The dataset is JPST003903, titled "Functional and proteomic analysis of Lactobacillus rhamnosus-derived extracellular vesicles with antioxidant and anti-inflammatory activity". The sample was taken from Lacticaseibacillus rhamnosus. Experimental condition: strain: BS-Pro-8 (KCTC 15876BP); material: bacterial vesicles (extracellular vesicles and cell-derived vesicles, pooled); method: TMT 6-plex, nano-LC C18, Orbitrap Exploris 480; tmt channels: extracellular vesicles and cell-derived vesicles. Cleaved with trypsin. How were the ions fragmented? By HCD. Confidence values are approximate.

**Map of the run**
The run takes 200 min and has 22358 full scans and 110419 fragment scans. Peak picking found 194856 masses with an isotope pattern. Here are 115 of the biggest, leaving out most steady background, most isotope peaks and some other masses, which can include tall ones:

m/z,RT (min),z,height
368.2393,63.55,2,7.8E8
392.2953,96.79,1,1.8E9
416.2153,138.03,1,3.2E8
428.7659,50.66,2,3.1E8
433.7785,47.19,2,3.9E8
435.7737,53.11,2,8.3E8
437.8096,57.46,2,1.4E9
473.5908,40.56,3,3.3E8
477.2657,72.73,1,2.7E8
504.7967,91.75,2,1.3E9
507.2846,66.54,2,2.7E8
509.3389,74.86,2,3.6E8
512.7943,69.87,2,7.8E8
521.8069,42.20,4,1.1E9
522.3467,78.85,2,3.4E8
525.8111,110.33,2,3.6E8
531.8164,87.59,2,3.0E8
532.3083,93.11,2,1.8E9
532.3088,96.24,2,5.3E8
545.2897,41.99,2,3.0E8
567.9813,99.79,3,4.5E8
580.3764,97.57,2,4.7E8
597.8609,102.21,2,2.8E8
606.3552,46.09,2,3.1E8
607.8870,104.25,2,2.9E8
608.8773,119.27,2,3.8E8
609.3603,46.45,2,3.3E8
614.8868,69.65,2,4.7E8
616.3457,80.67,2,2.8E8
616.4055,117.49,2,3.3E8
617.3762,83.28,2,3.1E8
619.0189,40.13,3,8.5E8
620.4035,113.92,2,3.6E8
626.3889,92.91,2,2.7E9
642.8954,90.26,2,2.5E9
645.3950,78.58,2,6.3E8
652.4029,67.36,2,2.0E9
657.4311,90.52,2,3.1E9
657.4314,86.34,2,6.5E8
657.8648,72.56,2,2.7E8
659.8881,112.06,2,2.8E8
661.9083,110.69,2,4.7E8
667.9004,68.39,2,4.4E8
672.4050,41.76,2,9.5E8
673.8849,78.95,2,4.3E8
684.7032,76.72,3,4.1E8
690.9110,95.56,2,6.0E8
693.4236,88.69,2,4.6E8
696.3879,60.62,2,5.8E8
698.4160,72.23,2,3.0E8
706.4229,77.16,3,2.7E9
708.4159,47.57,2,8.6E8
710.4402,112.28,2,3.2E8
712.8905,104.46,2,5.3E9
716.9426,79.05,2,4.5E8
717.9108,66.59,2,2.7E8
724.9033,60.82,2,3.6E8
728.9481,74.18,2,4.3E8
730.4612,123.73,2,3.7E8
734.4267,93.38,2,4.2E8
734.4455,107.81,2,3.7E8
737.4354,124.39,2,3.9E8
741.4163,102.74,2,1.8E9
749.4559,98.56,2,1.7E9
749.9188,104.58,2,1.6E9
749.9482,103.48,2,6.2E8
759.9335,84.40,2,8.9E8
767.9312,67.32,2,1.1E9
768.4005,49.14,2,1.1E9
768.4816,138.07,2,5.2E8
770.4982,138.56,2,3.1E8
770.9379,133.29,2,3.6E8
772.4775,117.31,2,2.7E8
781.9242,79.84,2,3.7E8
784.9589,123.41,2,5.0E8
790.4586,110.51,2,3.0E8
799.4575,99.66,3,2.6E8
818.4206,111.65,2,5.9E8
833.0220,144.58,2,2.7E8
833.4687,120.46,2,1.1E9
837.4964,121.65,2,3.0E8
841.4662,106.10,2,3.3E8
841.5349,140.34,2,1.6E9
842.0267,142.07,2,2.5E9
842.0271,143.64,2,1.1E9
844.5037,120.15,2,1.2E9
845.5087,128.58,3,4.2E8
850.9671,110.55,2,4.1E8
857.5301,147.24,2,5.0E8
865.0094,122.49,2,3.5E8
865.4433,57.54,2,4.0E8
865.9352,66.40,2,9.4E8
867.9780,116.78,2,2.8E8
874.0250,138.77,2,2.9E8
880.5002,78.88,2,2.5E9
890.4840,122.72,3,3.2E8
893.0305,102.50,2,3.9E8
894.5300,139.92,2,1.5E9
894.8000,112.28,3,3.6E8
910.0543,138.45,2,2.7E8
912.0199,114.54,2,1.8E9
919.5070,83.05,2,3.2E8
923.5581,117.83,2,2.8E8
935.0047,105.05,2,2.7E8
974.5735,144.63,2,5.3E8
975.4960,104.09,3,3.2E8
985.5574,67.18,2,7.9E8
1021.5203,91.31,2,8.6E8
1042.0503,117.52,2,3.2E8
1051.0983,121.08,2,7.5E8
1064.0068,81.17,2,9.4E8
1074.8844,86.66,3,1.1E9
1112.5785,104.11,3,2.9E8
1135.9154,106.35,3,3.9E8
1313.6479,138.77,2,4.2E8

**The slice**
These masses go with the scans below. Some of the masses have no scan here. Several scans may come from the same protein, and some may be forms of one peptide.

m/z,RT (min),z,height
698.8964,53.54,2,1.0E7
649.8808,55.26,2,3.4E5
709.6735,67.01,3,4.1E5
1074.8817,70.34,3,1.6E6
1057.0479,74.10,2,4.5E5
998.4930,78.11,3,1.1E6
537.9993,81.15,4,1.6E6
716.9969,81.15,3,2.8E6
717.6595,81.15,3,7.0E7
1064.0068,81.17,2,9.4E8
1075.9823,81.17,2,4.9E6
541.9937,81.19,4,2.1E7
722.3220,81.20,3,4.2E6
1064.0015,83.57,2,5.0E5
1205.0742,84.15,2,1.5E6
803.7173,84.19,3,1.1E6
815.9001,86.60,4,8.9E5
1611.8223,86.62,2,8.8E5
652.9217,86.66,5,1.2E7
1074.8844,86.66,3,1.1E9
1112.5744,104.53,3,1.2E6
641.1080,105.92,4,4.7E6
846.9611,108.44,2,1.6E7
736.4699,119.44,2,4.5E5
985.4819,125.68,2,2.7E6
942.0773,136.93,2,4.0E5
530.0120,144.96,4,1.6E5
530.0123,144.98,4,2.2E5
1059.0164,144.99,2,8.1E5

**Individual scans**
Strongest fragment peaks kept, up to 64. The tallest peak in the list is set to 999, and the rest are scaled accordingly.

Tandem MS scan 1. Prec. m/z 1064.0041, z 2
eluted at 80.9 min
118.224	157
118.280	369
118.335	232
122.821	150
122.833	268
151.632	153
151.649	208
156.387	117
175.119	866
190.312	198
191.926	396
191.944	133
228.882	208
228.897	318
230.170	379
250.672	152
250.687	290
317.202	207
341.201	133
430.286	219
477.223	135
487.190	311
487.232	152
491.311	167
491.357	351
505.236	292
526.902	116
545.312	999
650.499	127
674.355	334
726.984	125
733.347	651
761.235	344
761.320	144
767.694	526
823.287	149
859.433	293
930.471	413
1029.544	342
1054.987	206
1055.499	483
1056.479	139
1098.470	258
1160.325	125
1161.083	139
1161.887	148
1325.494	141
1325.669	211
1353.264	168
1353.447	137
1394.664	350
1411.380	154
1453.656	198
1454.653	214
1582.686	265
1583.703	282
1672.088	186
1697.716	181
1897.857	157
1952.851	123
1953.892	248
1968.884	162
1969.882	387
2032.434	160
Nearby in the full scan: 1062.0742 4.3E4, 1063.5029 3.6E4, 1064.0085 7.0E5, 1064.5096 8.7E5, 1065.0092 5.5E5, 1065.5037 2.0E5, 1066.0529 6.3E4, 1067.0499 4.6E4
Fragment annotation:
* 175.119 = y1 +R
* 505.236 = y4 +QSD
* 733.347 = y6 +VE
* 1098.470 = y9 +SYD
* 1453.656 = y13
* 1582.686 = y14 +E
* 1697.716 = y15 +D
* 317.202 = b1 +[+229.1629]-S
* 430.286 = b2 +L
* 545.312 = b3 +D
* 674.355 = b4 +E
* 859.433 = b6 +GQ
* 930.471 = b7 +A
* 1029.544 = b8 +V
* 1394.664 = b11 +SYD
* 1055.499 = p-NH3++
* 230.170 = intact tag
* 1454.653 = y13 isotope
Proposed peptide: [+229.1629]-SLDEGQAVSYDVEQSDR (0.99)
Protein: Cold-shock protein (BWR10_02770, A0A0D6UDG8)

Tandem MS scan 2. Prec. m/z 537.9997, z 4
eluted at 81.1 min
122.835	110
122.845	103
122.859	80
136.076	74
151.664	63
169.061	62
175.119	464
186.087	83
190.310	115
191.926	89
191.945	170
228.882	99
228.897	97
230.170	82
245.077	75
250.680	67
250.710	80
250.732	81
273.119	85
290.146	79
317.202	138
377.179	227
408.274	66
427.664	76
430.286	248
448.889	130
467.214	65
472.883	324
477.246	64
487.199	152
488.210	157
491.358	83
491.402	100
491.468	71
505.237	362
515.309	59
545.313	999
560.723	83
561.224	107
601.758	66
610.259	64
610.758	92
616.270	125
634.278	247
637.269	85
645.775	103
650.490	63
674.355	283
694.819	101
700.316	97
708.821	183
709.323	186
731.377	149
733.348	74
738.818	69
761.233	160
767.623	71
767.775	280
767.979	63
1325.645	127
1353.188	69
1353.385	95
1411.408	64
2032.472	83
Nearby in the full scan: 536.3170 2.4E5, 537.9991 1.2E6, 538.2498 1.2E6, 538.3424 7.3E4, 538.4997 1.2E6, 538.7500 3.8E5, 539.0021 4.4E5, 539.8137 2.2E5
Relative to scan 1, this peptide measures about 21.98 Da heavier. The peaks in common include that scan's b1, b2, b3, b4, y1, y4 and y6.
Fragment annotation:
* 175.119 = y1 +R
* 290.146 = y2 +D
* 377.179 = y3 +S
* 505.237 = y4 +Q
* 634.278 = y5 +E
* 733.348 = y6 +V
* 610.259 = y10++
* 317.202 = b1 +[+229.1629]-S
* 430.286 = b2 +L
* 545.313 = b3 +D
* 674.355 = b4 +E
* 731.377 = b5 +G
* 273.119 = y2-NH3
* 488.210 = y4-NH3
* 616.270 = y5-H2O
* 637.269 = y11-NH3++
* 186.087 = internal GQ
* 245.077 = internal DE
* 136.076 = Y immonium
* 230.170 = intact tag
* 610.758 = y10++ isotope
Proposed peptide: [+229.1629]-SLDEGQAVSYDVEQSDR + a sodium ion in place of a proton (+21.982 Da) (site open) (0.90)
Protein: Cold-shock protein (BWR10_02770, A0A0D6UDG8)

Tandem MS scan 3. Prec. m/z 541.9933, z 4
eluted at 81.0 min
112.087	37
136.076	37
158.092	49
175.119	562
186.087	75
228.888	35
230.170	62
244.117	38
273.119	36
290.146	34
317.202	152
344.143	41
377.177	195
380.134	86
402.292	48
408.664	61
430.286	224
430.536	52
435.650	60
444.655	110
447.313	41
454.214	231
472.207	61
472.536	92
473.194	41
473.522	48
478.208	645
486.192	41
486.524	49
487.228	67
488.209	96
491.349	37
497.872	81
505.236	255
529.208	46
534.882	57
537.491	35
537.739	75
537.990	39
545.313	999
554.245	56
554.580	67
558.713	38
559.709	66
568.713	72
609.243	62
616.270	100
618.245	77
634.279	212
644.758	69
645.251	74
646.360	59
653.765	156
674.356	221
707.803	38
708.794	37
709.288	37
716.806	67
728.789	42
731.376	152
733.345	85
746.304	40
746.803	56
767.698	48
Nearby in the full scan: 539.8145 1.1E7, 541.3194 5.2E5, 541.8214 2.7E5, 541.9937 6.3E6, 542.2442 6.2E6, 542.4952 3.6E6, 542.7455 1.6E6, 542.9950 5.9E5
Compared with scan 1, this peptide measures about 37.95 Da heavier. Recurring here: scan 1's b1, b2, b3, b4, y1, y4 and y6.
Fragment annotation:
* 175.119 = y1 +R
* 290.146 = y2 +D
* 377.177 = y3 +S
* 505.236 = y4 +Q
* 634.279 = y5 +E
* 733.345 = y6 +V
* 568.713 = y9++ +SYD[+37.9469]
* 618.245 = y10++ +V
* 653.765 = y11++ +A
* 746.304 = y13++ +GQ
* 317.202 = b1 +[+229.1629]-S
* 430.286 = b2 +L
* 545.313 = b3 +D
* 674.356 = b4 +E
* 731.376 = b5 +G
* 158.092 = y1-NH3
* 273.119 = y2-NH3
* 487.228 = y4-H2O
* 488.209 = y4-NH3
* 244.117 = y4-H2O++
* 616.270 = y5-H2O
* 559.709 = y9-H2O++
* 609.243 = y10-H2O++
* 644.758 = y11-H2O++
* 645.251 = y11-NH3++
* 708.794 = y12-H2O++
* 402.292 = a2
* 646.360 = a4
* 537.491 = p-H2O++++
* 537.739 = p-NH3++++
* 186.087 = internal GQ
* 112.087 = R-NH3 immonium
* 136.076 = Y immonium
* 230.170 = intact tag
* 537.990 = p-NH3++++ isotope
* 746.803 = y13++ isotope
Proposed peptide: [+229.1629]-SLDEGQAVSYDVEQSDR with a calcium ion in place of two protons (+37.947 Da); the site is not settled (0.90)
Protein: Cold-shock protein (BWR10_02770, A0A0D6UDG8)

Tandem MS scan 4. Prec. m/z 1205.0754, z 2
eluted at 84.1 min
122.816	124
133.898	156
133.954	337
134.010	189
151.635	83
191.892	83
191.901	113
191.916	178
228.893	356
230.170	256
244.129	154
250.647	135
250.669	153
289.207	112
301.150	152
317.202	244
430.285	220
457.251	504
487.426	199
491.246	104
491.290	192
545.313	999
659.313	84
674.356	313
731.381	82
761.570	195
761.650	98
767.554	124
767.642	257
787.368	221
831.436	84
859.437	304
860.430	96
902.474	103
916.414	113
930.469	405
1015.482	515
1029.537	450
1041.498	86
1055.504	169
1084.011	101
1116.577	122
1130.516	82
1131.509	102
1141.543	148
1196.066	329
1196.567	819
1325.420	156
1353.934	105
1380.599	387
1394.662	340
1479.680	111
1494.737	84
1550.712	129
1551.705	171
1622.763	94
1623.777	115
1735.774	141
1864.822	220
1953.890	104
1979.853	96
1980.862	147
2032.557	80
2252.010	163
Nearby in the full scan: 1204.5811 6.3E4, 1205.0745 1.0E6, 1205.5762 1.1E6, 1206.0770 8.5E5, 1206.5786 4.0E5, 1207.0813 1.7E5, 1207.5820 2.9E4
Compared with scan 1, the neutral mass is about 282.14 Da heavier. Shared peaks include scan 1's b1, b2, b3, b4, b6, b7, b8 and b11. Moved by the same mass: scan 1's y1 to 457.251 (y4 here), y4 to 787.368 (y7 here), y6 to 1015.482 (y9 here), y9 to 1380.599 (y12 here), y13 to 1735.774 (y16 here).
Fragment annotation:
* 244.129 = y2 +PQ
* 301.150 = y3 +G
* 457.251 = y4 +R
* 659.313 = y6 +SD
* 787.368 = y7 +Q
* 916.414 = y8 +E
* 1015.482 = y9 +V
* 1130.516 = y10 +D
* 1380.599 = y12 +SY
* 1479.680 = y13 +V
* 1550.712 = y14 +A
* 1735.774 = y16 +GQ
* 1864.822 = y17 +E
* 1979.853 = y18 +D
* 317.202 = b1 +[+229.1629]-S
* 430.285 = b2 +L
* 545.313 = b3 +D
* 674.356 = b4 +E
* 731.381 = b5 +G
* 859.437 = b6 +Q
* 930.469 = b7 +A
* 1029.537 = b8 +V
* 1116.577 = b9 +S
* 1394.662 = b11 +YD
* 1622.763 = b13 +VE
* 289.207 = a1
* 831.436 = a6
* 902.474 = a7
* 1196.066 = p-H2O++
* 1196.567 = p-NH3++
* 230.170 = intact tag
* 1551.705 = y14 isotope
* 1623.777 = b13 isotope
* 1980.862 = y18 isotope
Proposed peptide: [+229.1629]-SLDEGQAVSYDVEQSDRGPQ (0.99)
Protein: Cold-shock protein (BWR10_02770, A0A0D6UDG8)

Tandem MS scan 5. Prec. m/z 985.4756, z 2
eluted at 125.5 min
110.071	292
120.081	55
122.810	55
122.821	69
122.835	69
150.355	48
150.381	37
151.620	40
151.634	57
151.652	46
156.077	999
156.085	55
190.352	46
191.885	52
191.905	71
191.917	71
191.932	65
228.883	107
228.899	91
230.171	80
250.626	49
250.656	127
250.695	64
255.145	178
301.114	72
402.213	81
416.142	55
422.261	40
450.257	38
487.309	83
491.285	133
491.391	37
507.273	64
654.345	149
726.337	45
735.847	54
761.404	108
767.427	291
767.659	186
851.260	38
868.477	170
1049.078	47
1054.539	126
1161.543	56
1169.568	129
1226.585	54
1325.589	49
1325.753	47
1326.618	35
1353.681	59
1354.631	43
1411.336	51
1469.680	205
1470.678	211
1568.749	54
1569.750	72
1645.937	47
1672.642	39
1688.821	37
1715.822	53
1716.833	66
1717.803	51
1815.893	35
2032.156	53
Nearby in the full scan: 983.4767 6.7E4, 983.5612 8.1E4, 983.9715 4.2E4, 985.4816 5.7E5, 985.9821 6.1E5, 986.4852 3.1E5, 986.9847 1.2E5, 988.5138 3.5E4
Fragment annotation:
* 156.077 = y1 +H
* 255.145 = y2 +V
* 402.213 = y3 +F
* 450.257 = b2 +[+229.1629]-GY
* 507.273 = b3 +G
* 654.345 = b4 +F
* 767.427 = b5 +I
* 868.477 = b6 +T
* 1054.539 = b8 +GE
* 1169.568 = b9 +D
* 1226.585 = b10 +G
* 1354.631 = b11 +Q
* 1469.680 = b12 +D
* 1568.749 = b13 +V
* 1715.822 = b14 +F
* 422.261 = a2
* 301.114 = internal DGQ
* 416.142 = internal DGQD
* 110.071 = H immonium
* 120.081 = F immonium
* 230.171 = intact tag
* 1470.678 = b12 isotope
* 1569.750 = b13 isotope
* 1716.833 = b14 isotope
Proposed peptide: [+229.1629]-GYGFITGEDGQDVFVH (0.99)
Protein: Cold-shock protein (BWR10_02770, A0A0D6UDG8)

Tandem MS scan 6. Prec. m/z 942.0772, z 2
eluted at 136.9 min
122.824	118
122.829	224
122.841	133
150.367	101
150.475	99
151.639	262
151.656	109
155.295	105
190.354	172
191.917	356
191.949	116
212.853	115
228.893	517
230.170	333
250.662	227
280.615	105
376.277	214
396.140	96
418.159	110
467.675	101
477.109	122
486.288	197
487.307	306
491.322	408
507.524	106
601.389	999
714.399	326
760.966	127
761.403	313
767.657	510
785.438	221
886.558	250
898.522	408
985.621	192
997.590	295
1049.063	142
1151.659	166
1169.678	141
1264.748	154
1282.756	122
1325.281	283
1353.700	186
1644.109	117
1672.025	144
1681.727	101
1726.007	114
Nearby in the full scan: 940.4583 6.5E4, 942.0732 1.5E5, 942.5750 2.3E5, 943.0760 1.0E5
Fragment annotation:
* 376.277 = y1 +K[+229.1629]
* 601.389 = y3 +PQ
* 886.558 = y6 +ATL
* 985.621 = y7 +V
* 486.288 = b3 +[+229.1629]-AAN
* 714.399 = b5 +LD
* 785.438 = b6 +A
* 898.522 = b7 +L
* 997.590 = b8 +V
* 1169.678 = b10 +AT
* 1282.756 = b11 +L
* 487.307 = y2-NH3
* 1151.659 = b10-H2O
* 1264.748 = b11-H2O
* 230.170 = intact tag
Proposed peptide: [+229.1629]-AANLDALVATLPQK[+229.1629] (0.99)
Protein: ABC transporter ATP-binding protein (BWR10_12610, A0AAX0K0D5)

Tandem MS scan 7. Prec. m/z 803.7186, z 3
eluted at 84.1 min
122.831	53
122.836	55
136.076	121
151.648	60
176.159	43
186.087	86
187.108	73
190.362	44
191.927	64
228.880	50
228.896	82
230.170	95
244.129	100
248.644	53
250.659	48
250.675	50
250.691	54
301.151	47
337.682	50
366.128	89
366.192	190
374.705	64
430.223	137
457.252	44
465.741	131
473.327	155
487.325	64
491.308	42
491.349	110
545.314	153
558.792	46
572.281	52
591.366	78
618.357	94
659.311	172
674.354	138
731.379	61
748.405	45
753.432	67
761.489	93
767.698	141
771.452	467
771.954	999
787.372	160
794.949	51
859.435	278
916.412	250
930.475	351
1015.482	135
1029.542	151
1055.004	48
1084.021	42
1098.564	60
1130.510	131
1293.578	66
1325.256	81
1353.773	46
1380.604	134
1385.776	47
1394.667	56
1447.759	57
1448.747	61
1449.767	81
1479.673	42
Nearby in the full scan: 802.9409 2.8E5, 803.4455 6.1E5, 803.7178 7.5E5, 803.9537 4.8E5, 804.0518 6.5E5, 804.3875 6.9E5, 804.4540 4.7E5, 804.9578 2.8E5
The same neutral mass as scan 4, at another charge and at about the same time. The peaks in common include scan 4's y4, y6, y7, y8, y9, y10, y12 and y13.
Fragment annotation:
* 244.129 = y2 +PQ
* 301.151 = y3 +G
* 457.252 = y4 +R
* 572.281 = y5 +D
* 659.311 = y6 +S
* 787.372 = y7 +Q
* 916.412 = y8 +E
* 1015.482 = y9 +V
* 1130.510 = y10 +D
* 1293.578 = y11 +Y
* 1380.604 = y12 +S
* 1479.673 = y13 +V
* 545.314 = b3 +[+229.1629]-SLD
* 674.354 = b4 +E
* 731.379 = b5 +G
* 859.435 = b6 +Q
* 930.475 = b7 +A
* 1029.542 = b8 +V
* 1394.667 = b11 +SYD
* 1055.004 = b17++
* 1098.564 = b9-H2O
* 366.128 = internal SYD
* 136.076 = Y immonium
* 230.170 = intact tag
Proposed peptide: [+229.1629]-SLDEGQAVSYDVEQSDRGPQ (0.99)
Protein: Cold-shock protein (BWR10_02770, A0A0D6UDG8)

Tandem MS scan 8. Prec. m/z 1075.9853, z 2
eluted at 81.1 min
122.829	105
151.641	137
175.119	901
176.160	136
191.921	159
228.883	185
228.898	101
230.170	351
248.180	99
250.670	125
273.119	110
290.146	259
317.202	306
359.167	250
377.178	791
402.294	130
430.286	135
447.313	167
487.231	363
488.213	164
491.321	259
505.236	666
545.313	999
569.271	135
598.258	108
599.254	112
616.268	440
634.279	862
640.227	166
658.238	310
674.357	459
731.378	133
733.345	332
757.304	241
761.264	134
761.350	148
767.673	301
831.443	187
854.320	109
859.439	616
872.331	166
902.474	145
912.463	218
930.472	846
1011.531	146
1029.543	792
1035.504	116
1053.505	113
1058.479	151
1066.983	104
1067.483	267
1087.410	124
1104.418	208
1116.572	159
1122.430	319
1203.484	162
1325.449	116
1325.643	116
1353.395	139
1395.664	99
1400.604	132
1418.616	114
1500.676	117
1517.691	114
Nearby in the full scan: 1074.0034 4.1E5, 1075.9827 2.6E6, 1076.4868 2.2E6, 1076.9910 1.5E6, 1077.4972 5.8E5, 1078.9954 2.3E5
Compared with scan 1, this peptide measures about 23.96 Da heavier. The peaks in common include scan 1's b3, b4, b6, b7, b8, y1, y4 and y6. Moved by the same mass: that scan's b11 to 1418.616, y9 to 1122.430.
Fragment annotation:
* 175.119 = y1 +R
* 290.146 = y2 +D
* 377.178 = y3 +S
* 505.236 = y4 +Q
* 634.279 = y5 +E
* 733.345 = y6 +V
* 872.331 = y7 +D[+23.9581]
* 1122.430 = y9 +SY
* 317.202 = b1 +[+229.1629]-S
* 430.286 = b2 +L
* 545.313 = b3 +D
* 674.357 = b4 +E
* 731.378 = b5 +G
* 859.439 = b6 +Q
* 930.472 = b7 +A
* 1029.543 = b8 +V
* 1116.572 = b9 +S
* 1418.616 = b11 +YD[+23.9581]
* 1517.691 = b12 +V
* 273.119 = y2-NH3
* 359.167 = y3-H2O
* 488.213 = y4-NH3
* 616.268 = y5-H2O
* 854.320 = y7-H2O
* 1104.418 = y9-H2O
* 1203.484 = y10-H2O
* 912.463 = b7-H2O
* 1011.531 = b8-H2O
* 1400.604 = b11-H2O
* 1500.676 = b12-NH3
* 402.294 = a2
* 831.443 = a6
* 902.474 = a7
* 1066.983 = p-H2O++
* 230.170 = intact tag
Proposed peptide: [+229.1629]-SLDEGQAVSYDVEQSDR with an aluminium ion in place of three protons (+23.958 Da) (unlocalised) (0.90)
Protein: Cold-shock protein (BWR10_02770, A0A0D6UDG8)

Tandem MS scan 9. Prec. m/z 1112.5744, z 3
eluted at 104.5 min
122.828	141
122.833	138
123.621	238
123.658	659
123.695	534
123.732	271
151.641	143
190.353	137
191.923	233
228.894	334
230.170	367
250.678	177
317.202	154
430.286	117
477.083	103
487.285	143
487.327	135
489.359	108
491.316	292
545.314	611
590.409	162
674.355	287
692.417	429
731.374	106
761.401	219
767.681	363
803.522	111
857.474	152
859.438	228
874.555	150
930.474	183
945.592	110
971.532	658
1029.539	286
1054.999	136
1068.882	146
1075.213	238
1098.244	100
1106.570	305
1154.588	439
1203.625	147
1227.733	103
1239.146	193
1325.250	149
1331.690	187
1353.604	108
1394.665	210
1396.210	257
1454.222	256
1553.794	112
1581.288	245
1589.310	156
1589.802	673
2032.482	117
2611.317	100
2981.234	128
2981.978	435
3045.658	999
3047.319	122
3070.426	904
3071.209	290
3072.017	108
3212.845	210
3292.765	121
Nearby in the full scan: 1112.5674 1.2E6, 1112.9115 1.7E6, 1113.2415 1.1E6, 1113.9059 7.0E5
Compared with scan 4, this peptide measures about 926.57 Da heavier. The peaks in common include scan 4's b2, b3, b4, b5, b6, b7, b8 and b11. Moved by the same mass: scan 4's y3 to 1227.733 (y10 here).
Fragment annotation:
* 489.359 = y2 +K[+229.1629]L
* 590.409 = y3 +T
* 803.522 = y5 +NV
* 874.555 = y6 +A
* 945.592 = y7 +A
* 1227.733 = y10 +GPQ
* 692.417 = y11++ +R
* 857.474 = y14++ +QSD
* 971.532 = y16++ +VE
* 1203.625 = y20++
* 1239.146 = y21++ +A
* 1331.690 = y23++ +GQ
* 1396.210 = y24++ +E
* 317.202 = b1 +[+229.1629]-S
* 430.286 = b2 +L
* 545.314 = b3 +D
* 674.355 = b4 +E
* 731.374 = b5 +G
* 859.438 = b6 +Q
* 930.474 = b7 +A
* 1029.539 = b8 +V
* 1394.665 = b11 +SYD
* 1054.999 = b17++
* 1106.570 = p-H2O+++
* 230.170 = intact tag
Proposed peptide: [+229.1629]-SLDEGQAVSYDVEQSDRGPQAANVTK[+229.1629]L (0.99)
Protein: Cold-shock protein (BWR10_02770, A0A0D6UDG8)

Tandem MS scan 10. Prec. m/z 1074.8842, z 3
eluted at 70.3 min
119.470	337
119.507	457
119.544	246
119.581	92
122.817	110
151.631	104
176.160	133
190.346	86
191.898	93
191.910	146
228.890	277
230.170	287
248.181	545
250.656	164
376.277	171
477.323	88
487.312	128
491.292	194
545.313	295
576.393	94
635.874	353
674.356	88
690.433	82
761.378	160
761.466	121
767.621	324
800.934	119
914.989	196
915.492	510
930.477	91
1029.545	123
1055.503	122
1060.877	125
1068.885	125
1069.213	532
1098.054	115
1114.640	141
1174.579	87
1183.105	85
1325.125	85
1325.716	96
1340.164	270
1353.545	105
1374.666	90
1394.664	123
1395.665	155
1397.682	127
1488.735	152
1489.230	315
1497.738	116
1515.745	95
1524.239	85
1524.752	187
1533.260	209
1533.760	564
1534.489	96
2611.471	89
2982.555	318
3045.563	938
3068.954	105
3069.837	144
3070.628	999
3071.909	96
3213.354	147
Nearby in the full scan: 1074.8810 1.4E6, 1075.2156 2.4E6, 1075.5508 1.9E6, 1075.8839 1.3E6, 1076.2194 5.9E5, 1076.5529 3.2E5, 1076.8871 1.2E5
Compared with scan 9, the neutral mass is about 113.07 Da lighter. Recurring here: scan 9's b3, b4, b7, b8 and b11. Moved by the same mass, divided by the ion's charge: that scan's y10 to 1114.640 (y9 here), y11++ to 635.874 (y10++ here), y14++ to 800.934 (y13++ here), y16++ to 914.989 (y15++ here).
Fragment annotation:
* 376.277 = y1 +K[+229.1629]
* 477.323 = y2 +T
* 576.393 = y3 +V
* 690.433 = y4 +N
* 761.466 = y5 +A
* 1114.640 = y9
* 635.874 = y10++ +R
* 800.934 = y13++ +QSD
* 914.989 = y15++ +VE
* 545.313 = b3 +[+229.1629]-SLD
* 674.356 = b4 +E
* 930.477 = b7 +GQA
* 1029.545 = b8 +V
* 1394.664 = b11 +SYD
* 1068.885 = p-H2O+++
* 1069.213 = p-NH3+++
* 230.170 = intact tag
* 1395.665 = b11 isotope
Proposed peptide: [+229.1629]-SLDEGQAVSYDVEQSDRGPQAANVTK[+229.1629] (0.99)
Protein: Cold-shock protein (BWR10_02770, A0A0D6UDG8)

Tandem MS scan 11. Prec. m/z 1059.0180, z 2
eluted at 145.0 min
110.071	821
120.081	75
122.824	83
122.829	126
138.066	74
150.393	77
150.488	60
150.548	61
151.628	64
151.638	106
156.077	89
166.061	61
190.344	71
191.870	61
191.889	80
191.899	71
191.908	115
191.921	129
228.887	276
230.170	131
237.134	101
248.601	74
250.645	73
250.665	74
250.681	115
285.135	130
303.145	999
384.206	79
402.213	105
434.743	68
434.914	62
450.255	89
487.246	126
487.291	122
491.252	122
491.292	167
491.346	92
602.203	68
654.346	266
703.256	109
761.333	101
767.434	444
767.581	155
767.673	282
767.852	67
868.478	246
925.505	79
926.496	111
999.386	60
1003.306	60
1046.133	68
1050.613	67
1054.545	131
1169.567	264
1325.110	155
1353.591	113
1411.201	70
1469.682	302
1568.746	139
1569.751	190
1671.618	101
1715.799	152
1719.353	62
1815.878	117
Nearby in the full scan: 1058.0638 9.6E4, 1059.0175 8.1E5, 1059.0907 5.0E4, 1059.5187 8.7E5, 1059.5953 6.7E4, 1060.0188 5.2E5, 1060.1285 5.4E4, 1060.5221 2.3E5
Compared with scan 5, the neutral mass is about 147.08 Da heavier. Recurring here: that scan's b4, b5, b6, b8, b9, b12, b13 and b14.
Fragment annotation:
* 303.145 = y2 +HF
* 402.213 = y3 +V
* 450.255 = b2 +[+229.1629]-GY
* 654.346 = b4 +GF
* 767.434 = b5 +I
* 868.478 = b6 +T
* 925.505 = b7 +G
* 1054.545 = b8 +E
* 1169.567 = b9 +D
* 1469.682 = b12 +GQD
* 1568.746 = b13 +V
* 1715.799 = b14 +F
* 285.135 = y2-H2O
* 384.206 = y3-H2O
* 237.134 = internal VH
* 110.071 = H immonium
* 120.081 = F immonium
* 230.170 = intact tag
* 1569.751 = b13 isotope
Proposed peptide: [+229.1629]-GYGFITGEDGQDVFVHF (0.99)
Protein: Cold-shock protein (BWR10_02770, A0A0D6UDG8)

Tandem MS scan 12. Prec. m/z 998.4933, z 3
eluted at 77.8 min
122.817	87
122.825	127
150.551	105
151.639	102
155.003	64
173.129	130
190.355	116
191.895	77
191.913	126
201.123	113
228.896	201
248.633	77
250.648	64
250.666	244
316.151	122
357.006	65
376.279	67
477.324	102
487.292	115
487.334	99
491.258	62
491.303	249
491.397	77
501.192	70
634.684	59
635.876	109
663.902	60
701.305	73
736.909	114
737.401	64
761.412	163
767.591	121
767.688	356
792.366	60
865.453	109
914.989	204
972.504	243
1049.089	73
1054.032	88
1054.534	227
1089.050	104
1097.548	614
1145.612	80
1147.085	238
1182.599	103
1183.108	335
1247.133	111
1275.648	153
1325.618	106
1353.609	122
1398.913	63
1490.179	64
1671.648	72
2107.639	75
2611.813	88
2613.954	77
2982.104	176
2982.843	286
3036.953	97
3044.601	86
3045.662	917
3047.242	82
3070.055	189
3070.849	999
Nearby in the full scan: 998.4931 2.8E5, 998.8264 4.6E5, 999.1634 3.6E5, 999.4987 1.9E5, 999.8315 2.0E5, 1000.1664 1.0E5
Against scan 10, this peptide measures about 229.17 Da lighter. The peaks in common include scan 10's y1, y2, y10++ and y15++. Moved by the same mass: scan 10's b7 to 701.305.
Fragment annotation:
* 376.279 = y1 +K[+229.1629]
* 477.324 = y2 +T
* 635.876 = y10++
* 736.909 = y12++ +SD
* 865.453 = y14++ +EQ
* 914.989 = y15++ +V
* 972.504 = y16++ +D
* 1054.032 = y17++ +Y
* 1097.548 = y18++ +S
* 1147.085 = y19++ +V
* 1182.599 = y20++ +A
* 201.123 = b2 +SL
* 316.151 = b3 +D
* 701.305 = b7
* 1089.050 = y18-NH3++
* 173.129 = a2
Proposed peptide: SLDEGQAVSYDVEQSDRGPQAANVTK[+229.1629] (0.99)
Protein: Cold-shock protein (BWR10_02770, A0A0D6UDG8)

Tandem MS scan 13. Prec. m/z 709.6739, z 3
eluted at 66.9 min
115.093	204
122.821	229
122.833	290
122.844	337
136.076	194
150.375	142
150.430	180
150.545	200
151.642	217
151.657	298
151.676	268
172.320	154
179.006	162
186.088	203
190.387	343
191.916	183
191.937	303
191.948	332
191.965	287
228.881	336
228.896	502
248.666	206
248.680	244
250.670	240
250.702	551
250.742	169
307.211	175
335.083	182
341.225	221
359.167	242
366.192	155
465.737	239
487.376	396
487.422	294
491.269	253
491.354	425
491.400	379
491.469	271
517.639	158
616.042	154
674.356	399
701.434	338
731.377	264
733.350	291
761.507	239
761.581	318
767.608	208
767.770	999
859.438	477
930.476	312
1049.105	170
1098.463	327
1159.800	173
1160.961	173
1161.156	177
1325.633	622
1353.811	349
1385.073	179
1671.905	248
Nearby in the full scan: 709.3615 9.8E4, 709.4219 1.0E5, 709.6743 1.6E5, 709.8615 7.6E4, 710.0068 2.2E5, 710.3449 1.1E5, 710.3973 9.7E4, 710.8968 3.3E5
The same neutral mass as scan 1, in a different charge state, but 14 min earlier. The peaks in common include that scan's b4, b6, b7, y6 and y9.
Fragment annotation:
* 733.350 = y6
* 1098.463 = y9 +SYD
* 674.356 = b4
* 731.377 = b5 +G
* 859.438 = b6 +Q
* 930.476 = b7 +A
* 359.167 = y3-H2O
* 136.076 = Y immonium
Proposed peptide: [+229.1629]-SLDEGQAVSYDVEQSDR (0.90)
Protein: Cold-shock protein (BWR10_02770, A0A0D6UDG8)

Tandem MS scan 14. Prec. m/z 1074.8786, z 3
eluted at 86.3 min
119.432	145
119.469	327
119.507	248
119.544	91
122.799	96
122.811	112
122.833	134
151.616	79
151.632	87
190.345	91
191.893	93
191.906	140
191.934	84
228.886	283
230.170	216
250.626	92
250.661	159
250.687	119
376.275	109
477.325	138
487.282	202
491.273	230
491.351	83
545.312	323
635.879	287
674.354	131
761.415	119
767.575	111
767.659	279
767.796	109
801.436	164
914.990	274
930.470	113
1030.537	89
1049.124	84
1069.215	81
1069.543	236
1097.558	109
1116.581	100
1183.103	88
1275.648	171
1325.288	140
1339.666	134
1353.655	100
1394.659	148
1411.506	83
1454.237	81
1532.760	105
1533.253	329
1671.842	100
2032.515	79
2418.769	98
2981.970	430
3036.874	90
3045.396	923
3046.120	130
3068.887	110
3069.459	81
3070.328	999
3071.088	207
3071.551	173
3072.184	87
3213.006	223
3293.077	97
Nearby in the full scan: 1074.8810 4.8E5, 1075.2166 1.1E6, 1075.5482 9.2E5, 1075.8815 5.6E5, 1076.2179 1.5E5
The same precursor as scan 10, but 16 min later. Shared peaks include that scan's b3, b4, b7, b11, y1, y2, y10++ and y15++.
Fragment annotation:
* 376.275 = y1 +K[+229.1629]
* 477.325 = y2 +T
* 635.879 = y10++
* 914.990 = y15++
* 1097.558 = y18++ +SYD
* 1339.666 = y23++
* 545.312 = b3 +[+229.1629]-SLD
* 674.354 = b4 +E
* 930.470 = b7 +GQA
* 1116.581 = b9 +VS
* 1394.659 = b11 +YD
* 1069.215 = p-NH3+++
* 230.170 = intact tag
* 1069.543 = p-NH3+++ isotope
Proposed peptide: [+229.1629]-SLDEGQAVSYDVEQSDRGPQAANVTK[+229.1629] (0.90)
Protein: Cold-shock protein (BWR10_02770, A0A0D6UDG8)

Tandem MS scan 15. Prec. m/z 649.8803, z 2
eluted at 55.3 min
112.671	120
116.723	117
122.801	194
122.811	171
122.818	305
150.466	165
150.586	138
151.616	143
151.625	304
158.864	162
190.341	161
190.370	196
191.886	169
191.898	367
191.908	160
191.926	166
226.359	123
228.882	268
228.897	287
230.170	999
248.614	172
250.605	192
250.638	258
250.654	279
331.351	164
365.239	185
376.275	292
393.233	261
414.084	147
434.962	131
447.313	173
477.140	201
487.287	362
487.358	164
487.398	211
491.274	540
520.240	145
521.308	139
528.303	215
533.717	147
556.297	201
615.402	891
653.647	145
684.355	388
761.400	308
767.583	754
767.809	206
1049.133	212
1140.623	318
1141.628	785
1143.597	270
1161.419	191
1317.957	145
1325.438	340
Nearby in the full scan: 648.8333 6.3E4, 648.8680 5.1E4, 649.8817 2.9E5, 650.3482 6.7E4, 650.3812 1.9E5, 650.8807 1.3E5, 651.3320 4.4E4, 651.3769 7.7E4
Fragment annotation:
* 376.275 = y1 +K[+229.1629]
* 447.313 = y2 +A
* 615.402 = y4 +PA
* 393.233 = b1 +[+229.1629]-Y
* 556.297 = b2 +Y
* 684.355 = b3 +Q
* 365.239 = a1
* 528.303 = a2
* 230.170 = intact tag
Proposed peptide: [+229.1629]-YYQPAAK[+229.1629] (0.35)
Protein: ABC transporter ATP-binding protein (BWR10_12610, A0AAX0K0D5), if the peptide is right

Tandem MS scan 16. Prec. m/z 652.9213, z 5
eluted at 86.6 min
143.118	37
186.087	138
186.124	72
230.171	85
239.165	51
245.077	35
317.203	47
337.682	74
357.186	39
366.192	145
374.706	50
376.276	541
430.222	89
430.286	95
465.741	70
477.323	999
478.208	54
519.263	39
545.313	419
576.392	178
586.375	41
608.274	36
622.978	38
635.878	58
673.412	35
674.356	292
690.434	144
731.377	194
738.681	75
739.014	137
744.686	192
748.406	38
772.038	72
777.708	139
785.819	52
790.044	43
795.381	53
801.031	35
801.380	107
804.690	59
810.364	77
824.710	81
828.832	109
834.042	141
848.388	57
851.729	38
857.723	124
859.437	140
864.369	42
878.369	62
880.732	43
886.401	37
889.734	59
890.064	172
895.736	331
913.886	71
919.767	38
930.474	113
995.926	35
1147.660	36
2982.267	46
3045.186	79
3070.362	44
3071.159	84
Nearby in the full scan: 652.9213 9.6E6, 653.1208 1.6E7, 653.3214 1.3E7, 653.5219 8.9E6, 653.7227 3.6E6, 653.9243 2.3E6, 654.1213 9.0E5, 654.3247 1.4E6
Relative to scan 10, this peptide measures about 37.94 Da heavier. Shared peaks include that scan's b3, b4, b7, y1, y2, y3, y4 and y10++.
Fragment annotation:
* 376.276 = y1 +K[+229.1629]
* 477.323 = y2 +T
* 239.165 = y2++
* 576.392 = y3 +V
* 690.434 = y4 +N
* 635.878 = y10++
* 744.686 = y18+++
* 777.708 = y19+++ +V
* 801.380 = y20+++ +A
* 317.203 = b1 +[+229.1629]-S
* 430.286 = b2 +L
* 545.313 = b3 +D
* 674.356 = b4 +E
* 731.377 = b5 +G
* 859.437 = b6 +Q
* 930.474 = b7 +A
* 673.412 = y4-NH3
* 186.087 = internal GQ
* 245.077 = internal DE
* 230.171 = intact tag
Proposed peptide: [+229.1629]-SLDEGQAVSYDVEQSDRGPQAANVTK[+229.1629], carrying a calcium ion in place of two protons (+37.947 Da) at an undetermined site (0.90)
Protein: Cold-shock protein (BWR10_02770, A0A0D6UDG8)

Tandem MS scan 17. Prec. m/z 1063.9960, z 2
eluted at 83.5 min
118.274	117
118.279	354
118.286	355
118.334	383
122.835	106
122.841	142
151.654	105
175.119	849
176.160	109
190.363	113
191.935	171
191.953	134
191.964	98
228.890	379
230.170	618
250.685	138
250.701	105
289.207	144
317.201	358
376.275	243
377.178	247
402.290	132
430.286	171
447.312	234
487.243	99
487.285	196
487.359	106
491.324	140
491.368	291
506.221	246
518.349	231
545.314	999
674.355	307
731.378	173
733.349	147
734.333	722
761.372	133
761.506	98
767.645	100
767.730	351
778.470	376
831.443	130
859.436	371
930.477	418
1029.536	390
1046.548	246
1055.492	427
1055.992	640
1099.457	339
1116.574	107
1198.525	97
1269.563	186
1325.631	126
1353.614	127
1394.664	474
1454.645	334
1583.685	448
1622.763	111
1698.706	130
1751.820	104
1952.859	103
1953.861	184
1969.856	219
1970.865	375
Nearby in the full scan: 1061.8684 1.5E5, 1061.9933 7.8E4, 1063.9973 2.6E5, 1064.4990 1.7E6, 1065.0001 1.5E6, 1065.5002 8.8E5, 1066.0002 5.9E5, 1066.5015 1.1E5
The same precursor as scan 1, but 3 min later. Shared peaks include that scan's b3, b4, b6, b7, b8, b11, y1 and y6.
Fragment annotation:
* 175.119 = y1 +R
* 377.178 = y3 +SD
* 733.349 = y6 +VEQ
* 506.221 = y8++ +YD
* 317.201 = b1 +[+229.1629]-S
* 430.286 = b2 +L
* 545.314 = b3 +D
* 674.355 = b4 +E
* 731.378 = b5 +G
* 859.436 = b6 +Q
* 930.477 = b7 +A
* 1029.536 = b8 +V
* 1116.574 = b9 +S
* 1394.664 = b11 +YD
* 1622.763 = b13 +VE
* 289.207 = a1
* 402.290 = a2
* 831.443 = a6
* 1055.492 = p-NH3++
* 230.170 = intact tag
* 1055.992 = p-NH3++ isotope
Proposed peptide: [+229.1629]-SLDEGQAVSYDVEQSDR (0.90)
Protein: Cold-shock protein (BWR10_02770, A0A0D6UDG8)

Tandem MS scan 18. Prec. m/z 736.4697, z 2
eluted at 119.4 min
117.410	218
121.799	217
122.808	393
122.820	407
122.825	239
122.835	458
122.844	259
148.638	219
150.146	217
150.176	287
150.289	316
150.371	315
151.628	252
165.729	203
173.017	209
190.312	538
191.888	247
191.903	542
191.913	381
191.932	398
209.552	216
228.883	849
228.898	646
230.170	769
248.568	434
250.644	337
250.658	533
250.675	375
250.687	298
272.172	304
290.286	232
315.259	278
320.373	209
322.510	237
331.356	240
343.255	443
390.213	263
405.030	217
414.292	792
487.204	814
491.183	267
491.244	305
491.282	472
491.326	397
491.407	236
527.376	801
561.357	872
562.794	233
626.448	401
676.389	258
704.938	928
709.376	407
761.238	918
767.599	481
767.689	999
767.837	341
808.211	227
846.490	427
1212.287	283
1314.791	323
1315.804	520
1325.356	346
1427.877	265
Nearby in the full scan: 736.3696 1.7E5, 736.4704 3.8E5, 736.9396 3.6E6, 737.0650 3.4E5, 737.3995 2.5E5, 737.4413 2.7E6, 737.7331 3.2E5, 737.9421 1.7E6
Fragment annotation:
* 561.357 = y4
* 676.389 = y5 +N[+0.9840]
* 846.490 = y7 +GI
* 343.255 = b1 +[+229.1629]-L
* 414.292 = b2 +A
* 527.376 = b3 +I
* 626.448 = b4 +V
* 315.259 = a1
* 230.170 = intact tag
Proposed peptide: [+229.1629]-LAIVGIN[+0.9840]GAGK[+229.1629] (0.40)
Protein: ABC transporter ATP-binding protein (BWR10_12610, A0AAX0K0D5), if the peptide is right

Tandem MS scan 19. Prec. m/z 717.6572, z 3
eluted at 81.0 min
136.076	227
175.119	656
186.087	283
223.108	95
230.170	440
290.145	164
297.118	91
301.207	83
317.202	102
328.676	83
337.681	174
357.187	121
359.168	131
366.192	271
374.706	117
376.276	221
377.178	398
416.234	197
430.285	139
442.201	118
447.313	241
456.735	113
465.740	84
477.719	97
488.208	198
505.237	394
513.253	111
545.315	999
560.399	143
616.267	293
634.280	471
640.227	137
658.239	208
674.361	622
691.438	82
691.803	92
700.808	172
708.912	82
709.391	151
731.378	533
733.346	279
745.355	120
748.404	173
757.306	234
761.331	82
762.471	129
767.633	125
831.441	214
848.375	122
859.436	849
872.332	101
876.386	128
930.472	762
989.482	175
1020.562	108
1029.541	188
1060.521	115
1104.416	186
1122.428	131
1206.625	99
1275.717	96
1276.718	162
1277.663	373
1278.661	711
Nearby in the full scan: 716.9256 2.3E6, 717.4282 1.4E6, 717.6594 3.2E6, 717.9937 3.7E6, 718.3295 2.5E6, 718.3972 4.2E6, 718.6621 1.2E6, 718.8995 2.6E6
The same neutral mass as scan 8, at another charge and at about the same time. Recurring here: that scan's y1, y2, y3, y4, y5, y6, y7 and y9.
Fragment annotation:
* 175.119 = y1 +R
* 290.145 = y2 +D
* 377.178 = y3 +S
* 505.237 = y4 +Q
* 634.280 = y5 +E
* 733.346 = y6 +V
* 872.332 = y7 +D[+23.9581]
* 1122.428 = y9 +SY
* 317.202 = b1 +[+229.1629]-S
* 430.285 = b2 +L
* 545.315 = b3 +D
* 674.361 = b4 +E
* 731.378 = b5 +G
* 859.436 = b6 +Q
* 930.472 = b7 +A
* 1029.541 = b8 +V
* 359.168 = y3-H2O
* 488.208 = y4-NH3
* 616.267 = y5-H2O
* 1104.416 = y9-H2O
* 831.441 = a6
* 186.087 = internal GQ
* 136.076 = Y immonium
* 230.170 = intact tag
Proposed peptide: [+229.1629]-SLDEGQAVSYDVEQSDR with an aluminium ion in place of three protons (+23.958 Da); the site is not settled (0.90)
Protein: Cold-shock protein (BWR10_02770, A0A0D6UDG8)

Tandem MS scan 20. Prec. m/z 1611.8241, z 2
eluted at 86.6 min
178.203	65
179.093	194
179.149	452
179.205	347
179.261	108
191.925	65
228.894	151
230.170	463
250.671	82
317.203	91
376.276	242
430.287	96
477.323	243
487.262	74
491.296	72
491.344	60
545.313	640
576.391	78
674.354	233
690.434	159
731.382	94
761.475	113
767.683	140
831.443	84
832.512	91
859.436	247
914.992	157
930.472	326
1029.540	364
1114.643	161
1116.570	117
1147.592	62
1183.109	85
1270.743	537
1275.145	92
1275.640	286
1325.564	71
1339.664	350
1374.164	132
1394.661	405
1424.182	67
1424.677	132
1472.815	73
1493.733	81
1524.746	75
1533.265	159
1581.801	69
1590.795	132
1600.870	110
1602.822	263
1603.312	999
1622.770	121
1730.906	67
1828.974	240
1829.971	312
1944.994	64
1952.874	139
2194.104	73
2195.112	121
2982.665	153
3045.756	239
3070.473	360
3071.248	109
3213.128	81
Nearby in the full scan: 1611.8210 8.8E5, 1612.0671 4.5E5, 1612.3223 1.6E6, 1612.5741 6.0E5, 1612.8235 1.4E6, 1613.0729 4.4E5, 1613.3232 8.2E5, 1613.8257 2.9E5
The same neutral mass as scan 10, in a different charge state, but 16 min later. Recurring here: that scan's b11, y1, y2, y3, y4, y5, y9 and y15++.
Fragment annotation:
* 376.276 = y1 +K[+229.1629]
* 477.323 = y2 +T
* 576.391 = y3 +V
* 690.434 = y4 +N
* 761.475 = y5 +A
* 832.512 = y6 +A
* 1114.643 = y9 +GPQ
* 1270.743 = y10 +R
* 1472.815 = y12 +SD
* 1600.870 = y13 +Q
* 1828.974 = y15 +VE
* 914.992 = y15++
* 2194.104 = y18 +SYD
* 1275.145 = y22++
* 1339.664 = y23++ +E
* 317.203 = b1 +[+229.1629]-S
* 430.287 = b2 +L
* 545.313 = b3 +D
* 674.354 = b4 +E
* 731.382 = b5 +G
* 859.436 = b6 +Q
* 930.472 = b7 +A
* 1029.540 = b8 +V
* 1116.570 = b9 +S
* 1394.661 = b11 +YD
* 1493.733 = b12 +V
* 1622.770 = b13 +E
* 1952.874 = b16 +QSD
* 1424.182 = b25++
* 831.443 = a6
* 1602.822 = p-H2O++
* 1603.312 = p-NH3++
* 230.170 = intact tag
* 1424.677 = b25++ isotope
* 1829.971 = y15 isotope
* 2195.112 = y18 isotope
Proposed peptide: [+229.1629]-SLDEGQAVSYDVEQSDRGPQAANVTK[+229.1629] (0.99)
Protein: Cold-shock protein (BWR10_02770, A0A0D6UDG8)

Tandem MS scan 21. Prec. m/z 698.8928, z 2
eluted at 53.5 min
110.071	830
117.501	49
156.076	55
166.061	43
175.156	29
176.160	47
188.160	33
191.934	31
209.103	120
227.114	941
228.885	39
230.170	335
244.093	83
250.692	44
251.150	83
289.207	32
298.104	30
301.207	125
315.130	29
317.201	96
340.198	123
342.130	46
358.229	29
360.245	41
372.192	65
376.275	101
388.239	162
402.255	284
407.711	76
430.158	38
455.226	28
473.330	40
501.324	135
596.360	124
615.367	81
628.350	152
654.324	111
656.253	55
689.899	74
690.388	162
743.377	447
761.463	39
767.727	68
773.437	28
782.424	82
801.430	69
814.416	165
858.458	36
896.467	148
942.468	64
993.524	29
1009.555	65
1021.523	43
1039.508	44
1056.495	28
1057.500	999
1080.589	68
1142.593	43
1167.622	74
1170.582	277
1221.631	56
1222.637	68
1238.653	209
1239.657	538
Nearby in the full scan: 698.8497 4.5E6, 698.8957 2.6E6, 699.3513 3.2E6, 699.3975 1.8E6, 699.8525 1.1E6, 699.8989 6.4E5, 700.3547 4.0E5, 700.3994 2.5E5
Fragment annotation:
* 376.275 = y1 +K[+229.1629]
* 596.360 = y3 +GY
* 782.424 = y5 +GE
* 896.467 = y6 +N
* 1009.555 = y7 +I
* 1080.589 = y8 +A
* 317.201 = b1 +[+229.1629]-S
* 388.239 = b2 +A
* 501.324 = b3 +I
* 615.367 = b4 +N
* 801.430 = b6 +GE
* 858.458 = b7 +G
* 1021.523 = b8 +Y
* 289.207 = a1
* 360.245 = a2
* 473.330 = a3
* 773.437 = a6
* 993.524 = a8
* 690.388 = p-NH3++
* 230.170 = intact tag
Proposed peptide: [+229.1629]-SAINGEGYK[+229.1629] (0.99)
Protein: Cold-shock protein (BWR10_02770, A0A0D6UDG8)

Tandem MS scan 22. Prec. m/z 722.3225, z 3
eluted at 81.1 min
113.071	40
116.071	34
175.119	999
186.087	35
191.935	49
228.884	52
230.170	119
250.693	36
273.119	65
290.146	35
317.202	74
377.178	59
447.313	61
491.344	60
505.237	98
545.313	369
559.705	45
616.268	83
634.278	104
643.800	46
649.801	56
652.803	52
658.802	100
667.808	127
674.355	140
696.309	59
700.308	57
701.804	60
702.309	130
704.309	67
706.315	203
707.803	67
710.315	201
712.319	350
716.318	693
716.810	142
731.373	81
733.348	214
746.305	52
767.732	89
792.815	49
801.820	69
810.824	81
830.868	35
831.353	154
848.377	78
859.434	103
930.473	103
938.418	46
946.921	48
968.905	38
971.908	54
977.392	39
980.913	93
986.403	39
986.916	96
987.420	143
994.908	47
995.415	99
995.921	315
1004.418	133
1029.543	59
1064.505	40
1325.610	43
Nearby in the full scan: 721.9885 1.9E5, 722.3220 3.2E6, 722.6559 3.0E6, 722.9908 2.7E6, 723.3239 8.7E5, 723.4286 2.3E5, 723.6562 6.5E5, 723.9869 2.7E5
The same neutral mass as scan 3, in a different charge state and at about the same time. Shared peaks include scan 3's b5, y1, y2, y3, y4, y5, y6 and y13++.
Fragment annotation:
* 175.119 = y1 +R
* 290.146 = y2 +D
* 377.178 = y3 +S
* 505.237 = y4 +Q
* 634.278 = y5 +E
* 733.348 = y6 +V
* 746.305 = y13++
* 810.824 = y14++ +E
* 317.202 = b1 +[+229.1629]-S
* 545.313 = b3 +LD
* 674.355 = b4 +E
* 731.373 = b5 +G
* 859.434 = b6 +Q
* 930.473 = b7 +A
* 1029.543 = b8 +V
* 273.119 = y2-NH3
* 616.268 = y5-H2O
* 559.705 = y9-H2O++
* 801.820 = y14-H2O++
* 716.318 = p-H2O+++
* 186.087 = internal GQ
* 230.170 = intact tag
Proposed peptide: [+229.1629]-SLDEGQAVSYDVEQSDR plus a calcium ion in place of two protons (+37.947 Da), site not determined (0.90)
Protein: Cold-shock protein (BWR10_02770, A0A0D6UDG8)

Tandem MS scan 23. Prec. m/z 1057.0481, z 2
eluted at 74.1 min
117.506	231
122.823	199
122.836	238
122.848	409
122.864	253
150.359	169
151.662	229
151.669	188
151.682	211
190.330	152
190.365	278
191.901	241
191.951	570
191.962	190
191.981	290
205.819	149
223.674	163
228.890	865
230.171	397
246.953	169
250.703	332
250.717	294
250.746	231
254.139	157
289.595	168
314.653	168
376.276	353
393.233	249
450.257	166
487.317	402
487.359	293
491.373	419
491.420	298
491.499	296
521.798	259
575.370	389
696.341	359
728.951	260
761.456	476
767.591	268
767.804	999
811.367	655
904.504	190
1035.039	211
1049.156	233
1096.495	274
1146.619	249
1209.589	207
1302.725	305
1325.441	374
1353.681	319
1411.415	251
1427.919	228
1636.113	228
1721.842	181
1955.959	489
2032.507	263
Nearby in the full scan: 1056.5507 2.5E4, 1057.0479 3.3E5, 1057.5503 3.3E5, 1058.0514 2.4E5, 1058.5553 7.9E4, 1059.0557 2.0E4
Fragment annotation:
* 376.276 = y1 +K[+229.1629]
* 575.370 = y3 +AQ
* 904.504 = y7
* 1146.619 = y9 +EL
* 1302.725 = y11 +GV
* 393.233 = b1 +[+229.1629]-Y
* 696.341 = b4 +TSD
* 811.367 = b5 +D
* 1096.495 = b8 +GVE
* 1209.589 = b9 +L
* 230.171 = intact tag
Proposed peptide: [+229.1629]-YTSDDGVELSGGQAQK[+229.1629] (0.99)
Protein: ABC transporter ATP-binding protein (BWR10_12610, A0AAX0K0D5)

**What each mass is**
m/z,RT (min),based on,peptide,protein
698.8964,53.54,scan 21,[+229.1629]-SAINGEGYK[+229.1629],Cold-shock protein (A0A0D6UDG8)
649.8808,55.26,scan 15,[+229.1629]-YYQPAAK[+229.1629] (only a guess),"ABC transporter ATP-binding protein (A0AAX0K0D5), if the peptide is right"
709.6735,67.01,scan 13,[+229.1629]-SLDEGQAVSYDVEQSDR,Cold-shock protein (A0A0D6UDG8)
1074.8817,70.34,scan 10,[+229.1629]-SLDEGQAVSYDVEQSDRGPQAANVTK[+229.1629],Cold-shock protein (A0A0D6UDG8)
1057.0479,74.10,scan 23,[+229.1629]-YTSDDGVELSGGQAQK[+229.1629],ABC transporter ATP-binding protein (A0AAX0K0D5)
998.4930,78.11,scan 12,SLDEGQAVSYDVEQSDRGPQAANVTK[+229.1629],Cold-shock protein (A0A0D6UDG8)
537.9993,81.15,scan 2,"[+229.1629]-SLDEGQAVSYDVEQSDR plus a sodium ion in place of a proton (+21.982 Da), site not determined",Cold-shock protein (A0A0D6UDG8)
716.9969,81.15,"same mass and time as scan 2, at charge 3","[+229.1629]-SLDEGQAVSYDVEQSDR, carrying a sodium ion in place of a proton (+21.982 Da) at an undetermined site",Cold-shock protein (A0A0D6UDG8)
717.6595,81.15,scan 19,[+229.1629]-SLDEGQAVSYDVEQSDR with an aluminium ion in place of three protons (+23.958 Da); the site is not settled,Cold-shock protein (A0A0D6UDG8)
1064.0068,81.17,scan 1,[+229.1629]-SLDEGQAVSYDVEQSDR,Cold-shock protein (A0A0D6UDG8)
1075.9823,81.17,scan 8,[+229.1629]-SLDEGQAVSYDVEQSDR with an aluminium ion in place of three protons (+23.958 Da) (unlocalised),Cold-shock protein (A0A0D6UDG8)
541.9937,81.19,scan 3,[+229.1629]-SLDEGQAVSYDVEQSDR + a calcium ion in place of two protons (+37.947 Da) (site open),Cold-shock protein (A0A0D6UDG8)
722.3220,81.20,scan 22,[+229.1629]-SLDEGQAVSYDVEQSDR + a calcium ion in place of two protons (+37.947 Da) (site open),Cold-shock protein (A0A0D6UDG8)
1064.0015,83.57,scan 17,[+229.1629]-SLDEGQAVSYDVEQSDR,Cold-shock protein (A0A0D6UDG8)
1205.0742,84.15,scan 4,[+229.1629]-SLDEGQAVSYDVEQSDRGPQ,Cold-shock protein (A0A0D6UDG8)
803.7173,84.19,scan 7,[+229.1629]-SLDEGQAVSYDVEQSDRGPQ,Cold-shock protein (A0A0D6UDG8)
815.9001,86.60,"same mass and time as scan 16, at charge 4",[+229.1629]-SLDEGQAVSYDVEQSDRGPQAANVTK[+229.1629] with a calcium ion in place of two protons (+37.947 Da); the site is not settled,Cold-shock protein (A0A0D6UDG8)
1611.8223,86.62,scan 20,[+229.1629]-SLDEGQAVSYDVEQSDRGPQAANVTK[+229.1629],Cold-shock protein (A0A0D6UDG8)
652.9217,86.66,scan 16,"[+229.1629]-SLDEGQAVSYDVEQSDRGPQAANVTK[+229.1629] and a calcium ion in place of two protons (+37.947 Da), position not fixed by the fragments",Cold-shock protein (A0A0D6UDG8)
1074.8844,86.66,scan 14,[+229.1629]-SLDEGQAVSYDVEQSDRGPQAANVTK[+229.1629],Cold-shock protein (A0A0D6UDG8)
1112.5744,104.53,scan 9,[+229.1629]-SLDEGQAVSYDVEQSDRGPQAANVTK[+229.1629]L,Cold-shock protein (A0A0D6UDG8)
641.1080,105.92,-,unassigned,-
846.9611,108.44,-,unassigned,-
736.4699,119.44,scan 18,[+229.1629]-LAIVGIN[+0.9840]GAGK[+229.1629] (only a guess),"ABC transporter ATP-binding protein (A0AAX0K0D5), if the peptide is right"
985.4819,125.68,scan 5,[+229.1629]-GYGFITGEDGQDVFVH,Cold-shock protein (A0A0D6UDG8)
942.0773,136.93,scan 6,[+229.1629]-AANLDALVATLPQK[+229.1629],ABC transporter ATP-binding protein (A0AAX0K0D5)
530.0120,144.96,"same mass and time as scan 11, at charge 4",[+229.1629]-GYGFITGEDGQDVFVHF,Cold-shock protein (A0A0D6UDG8)
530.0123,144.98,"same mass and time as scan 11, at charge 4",[+229.1629]-GYGFITGEDGQDVFVHF,Cold-shock protein (A0A0D6UDG8)
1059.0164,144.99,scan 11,[+229.1629]-GYGFITGEDGQDVFVHF,Cold-shock protein (A0A0D6UDG8)

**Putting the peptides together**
- Scans 1, 2, 3, 4, 5, 7, 8, 9, 10, 11, 12, 13, 14, 16, 17, 19, 20, 21 and 22: 7 peptides of Cold-shock protein (BWR10_02770, A0A0D6UDG8). These scans cover residues 14-66 of its 66 residues.
- Scans 6 and 23: 2 peptides of ABC transporter ATP-binding protein (BWR10_12610, A0AAX0K0D5). These scans cover residues 464-477 and 485-500 of its 608 residues. Scans 15 and 18 may belong here too.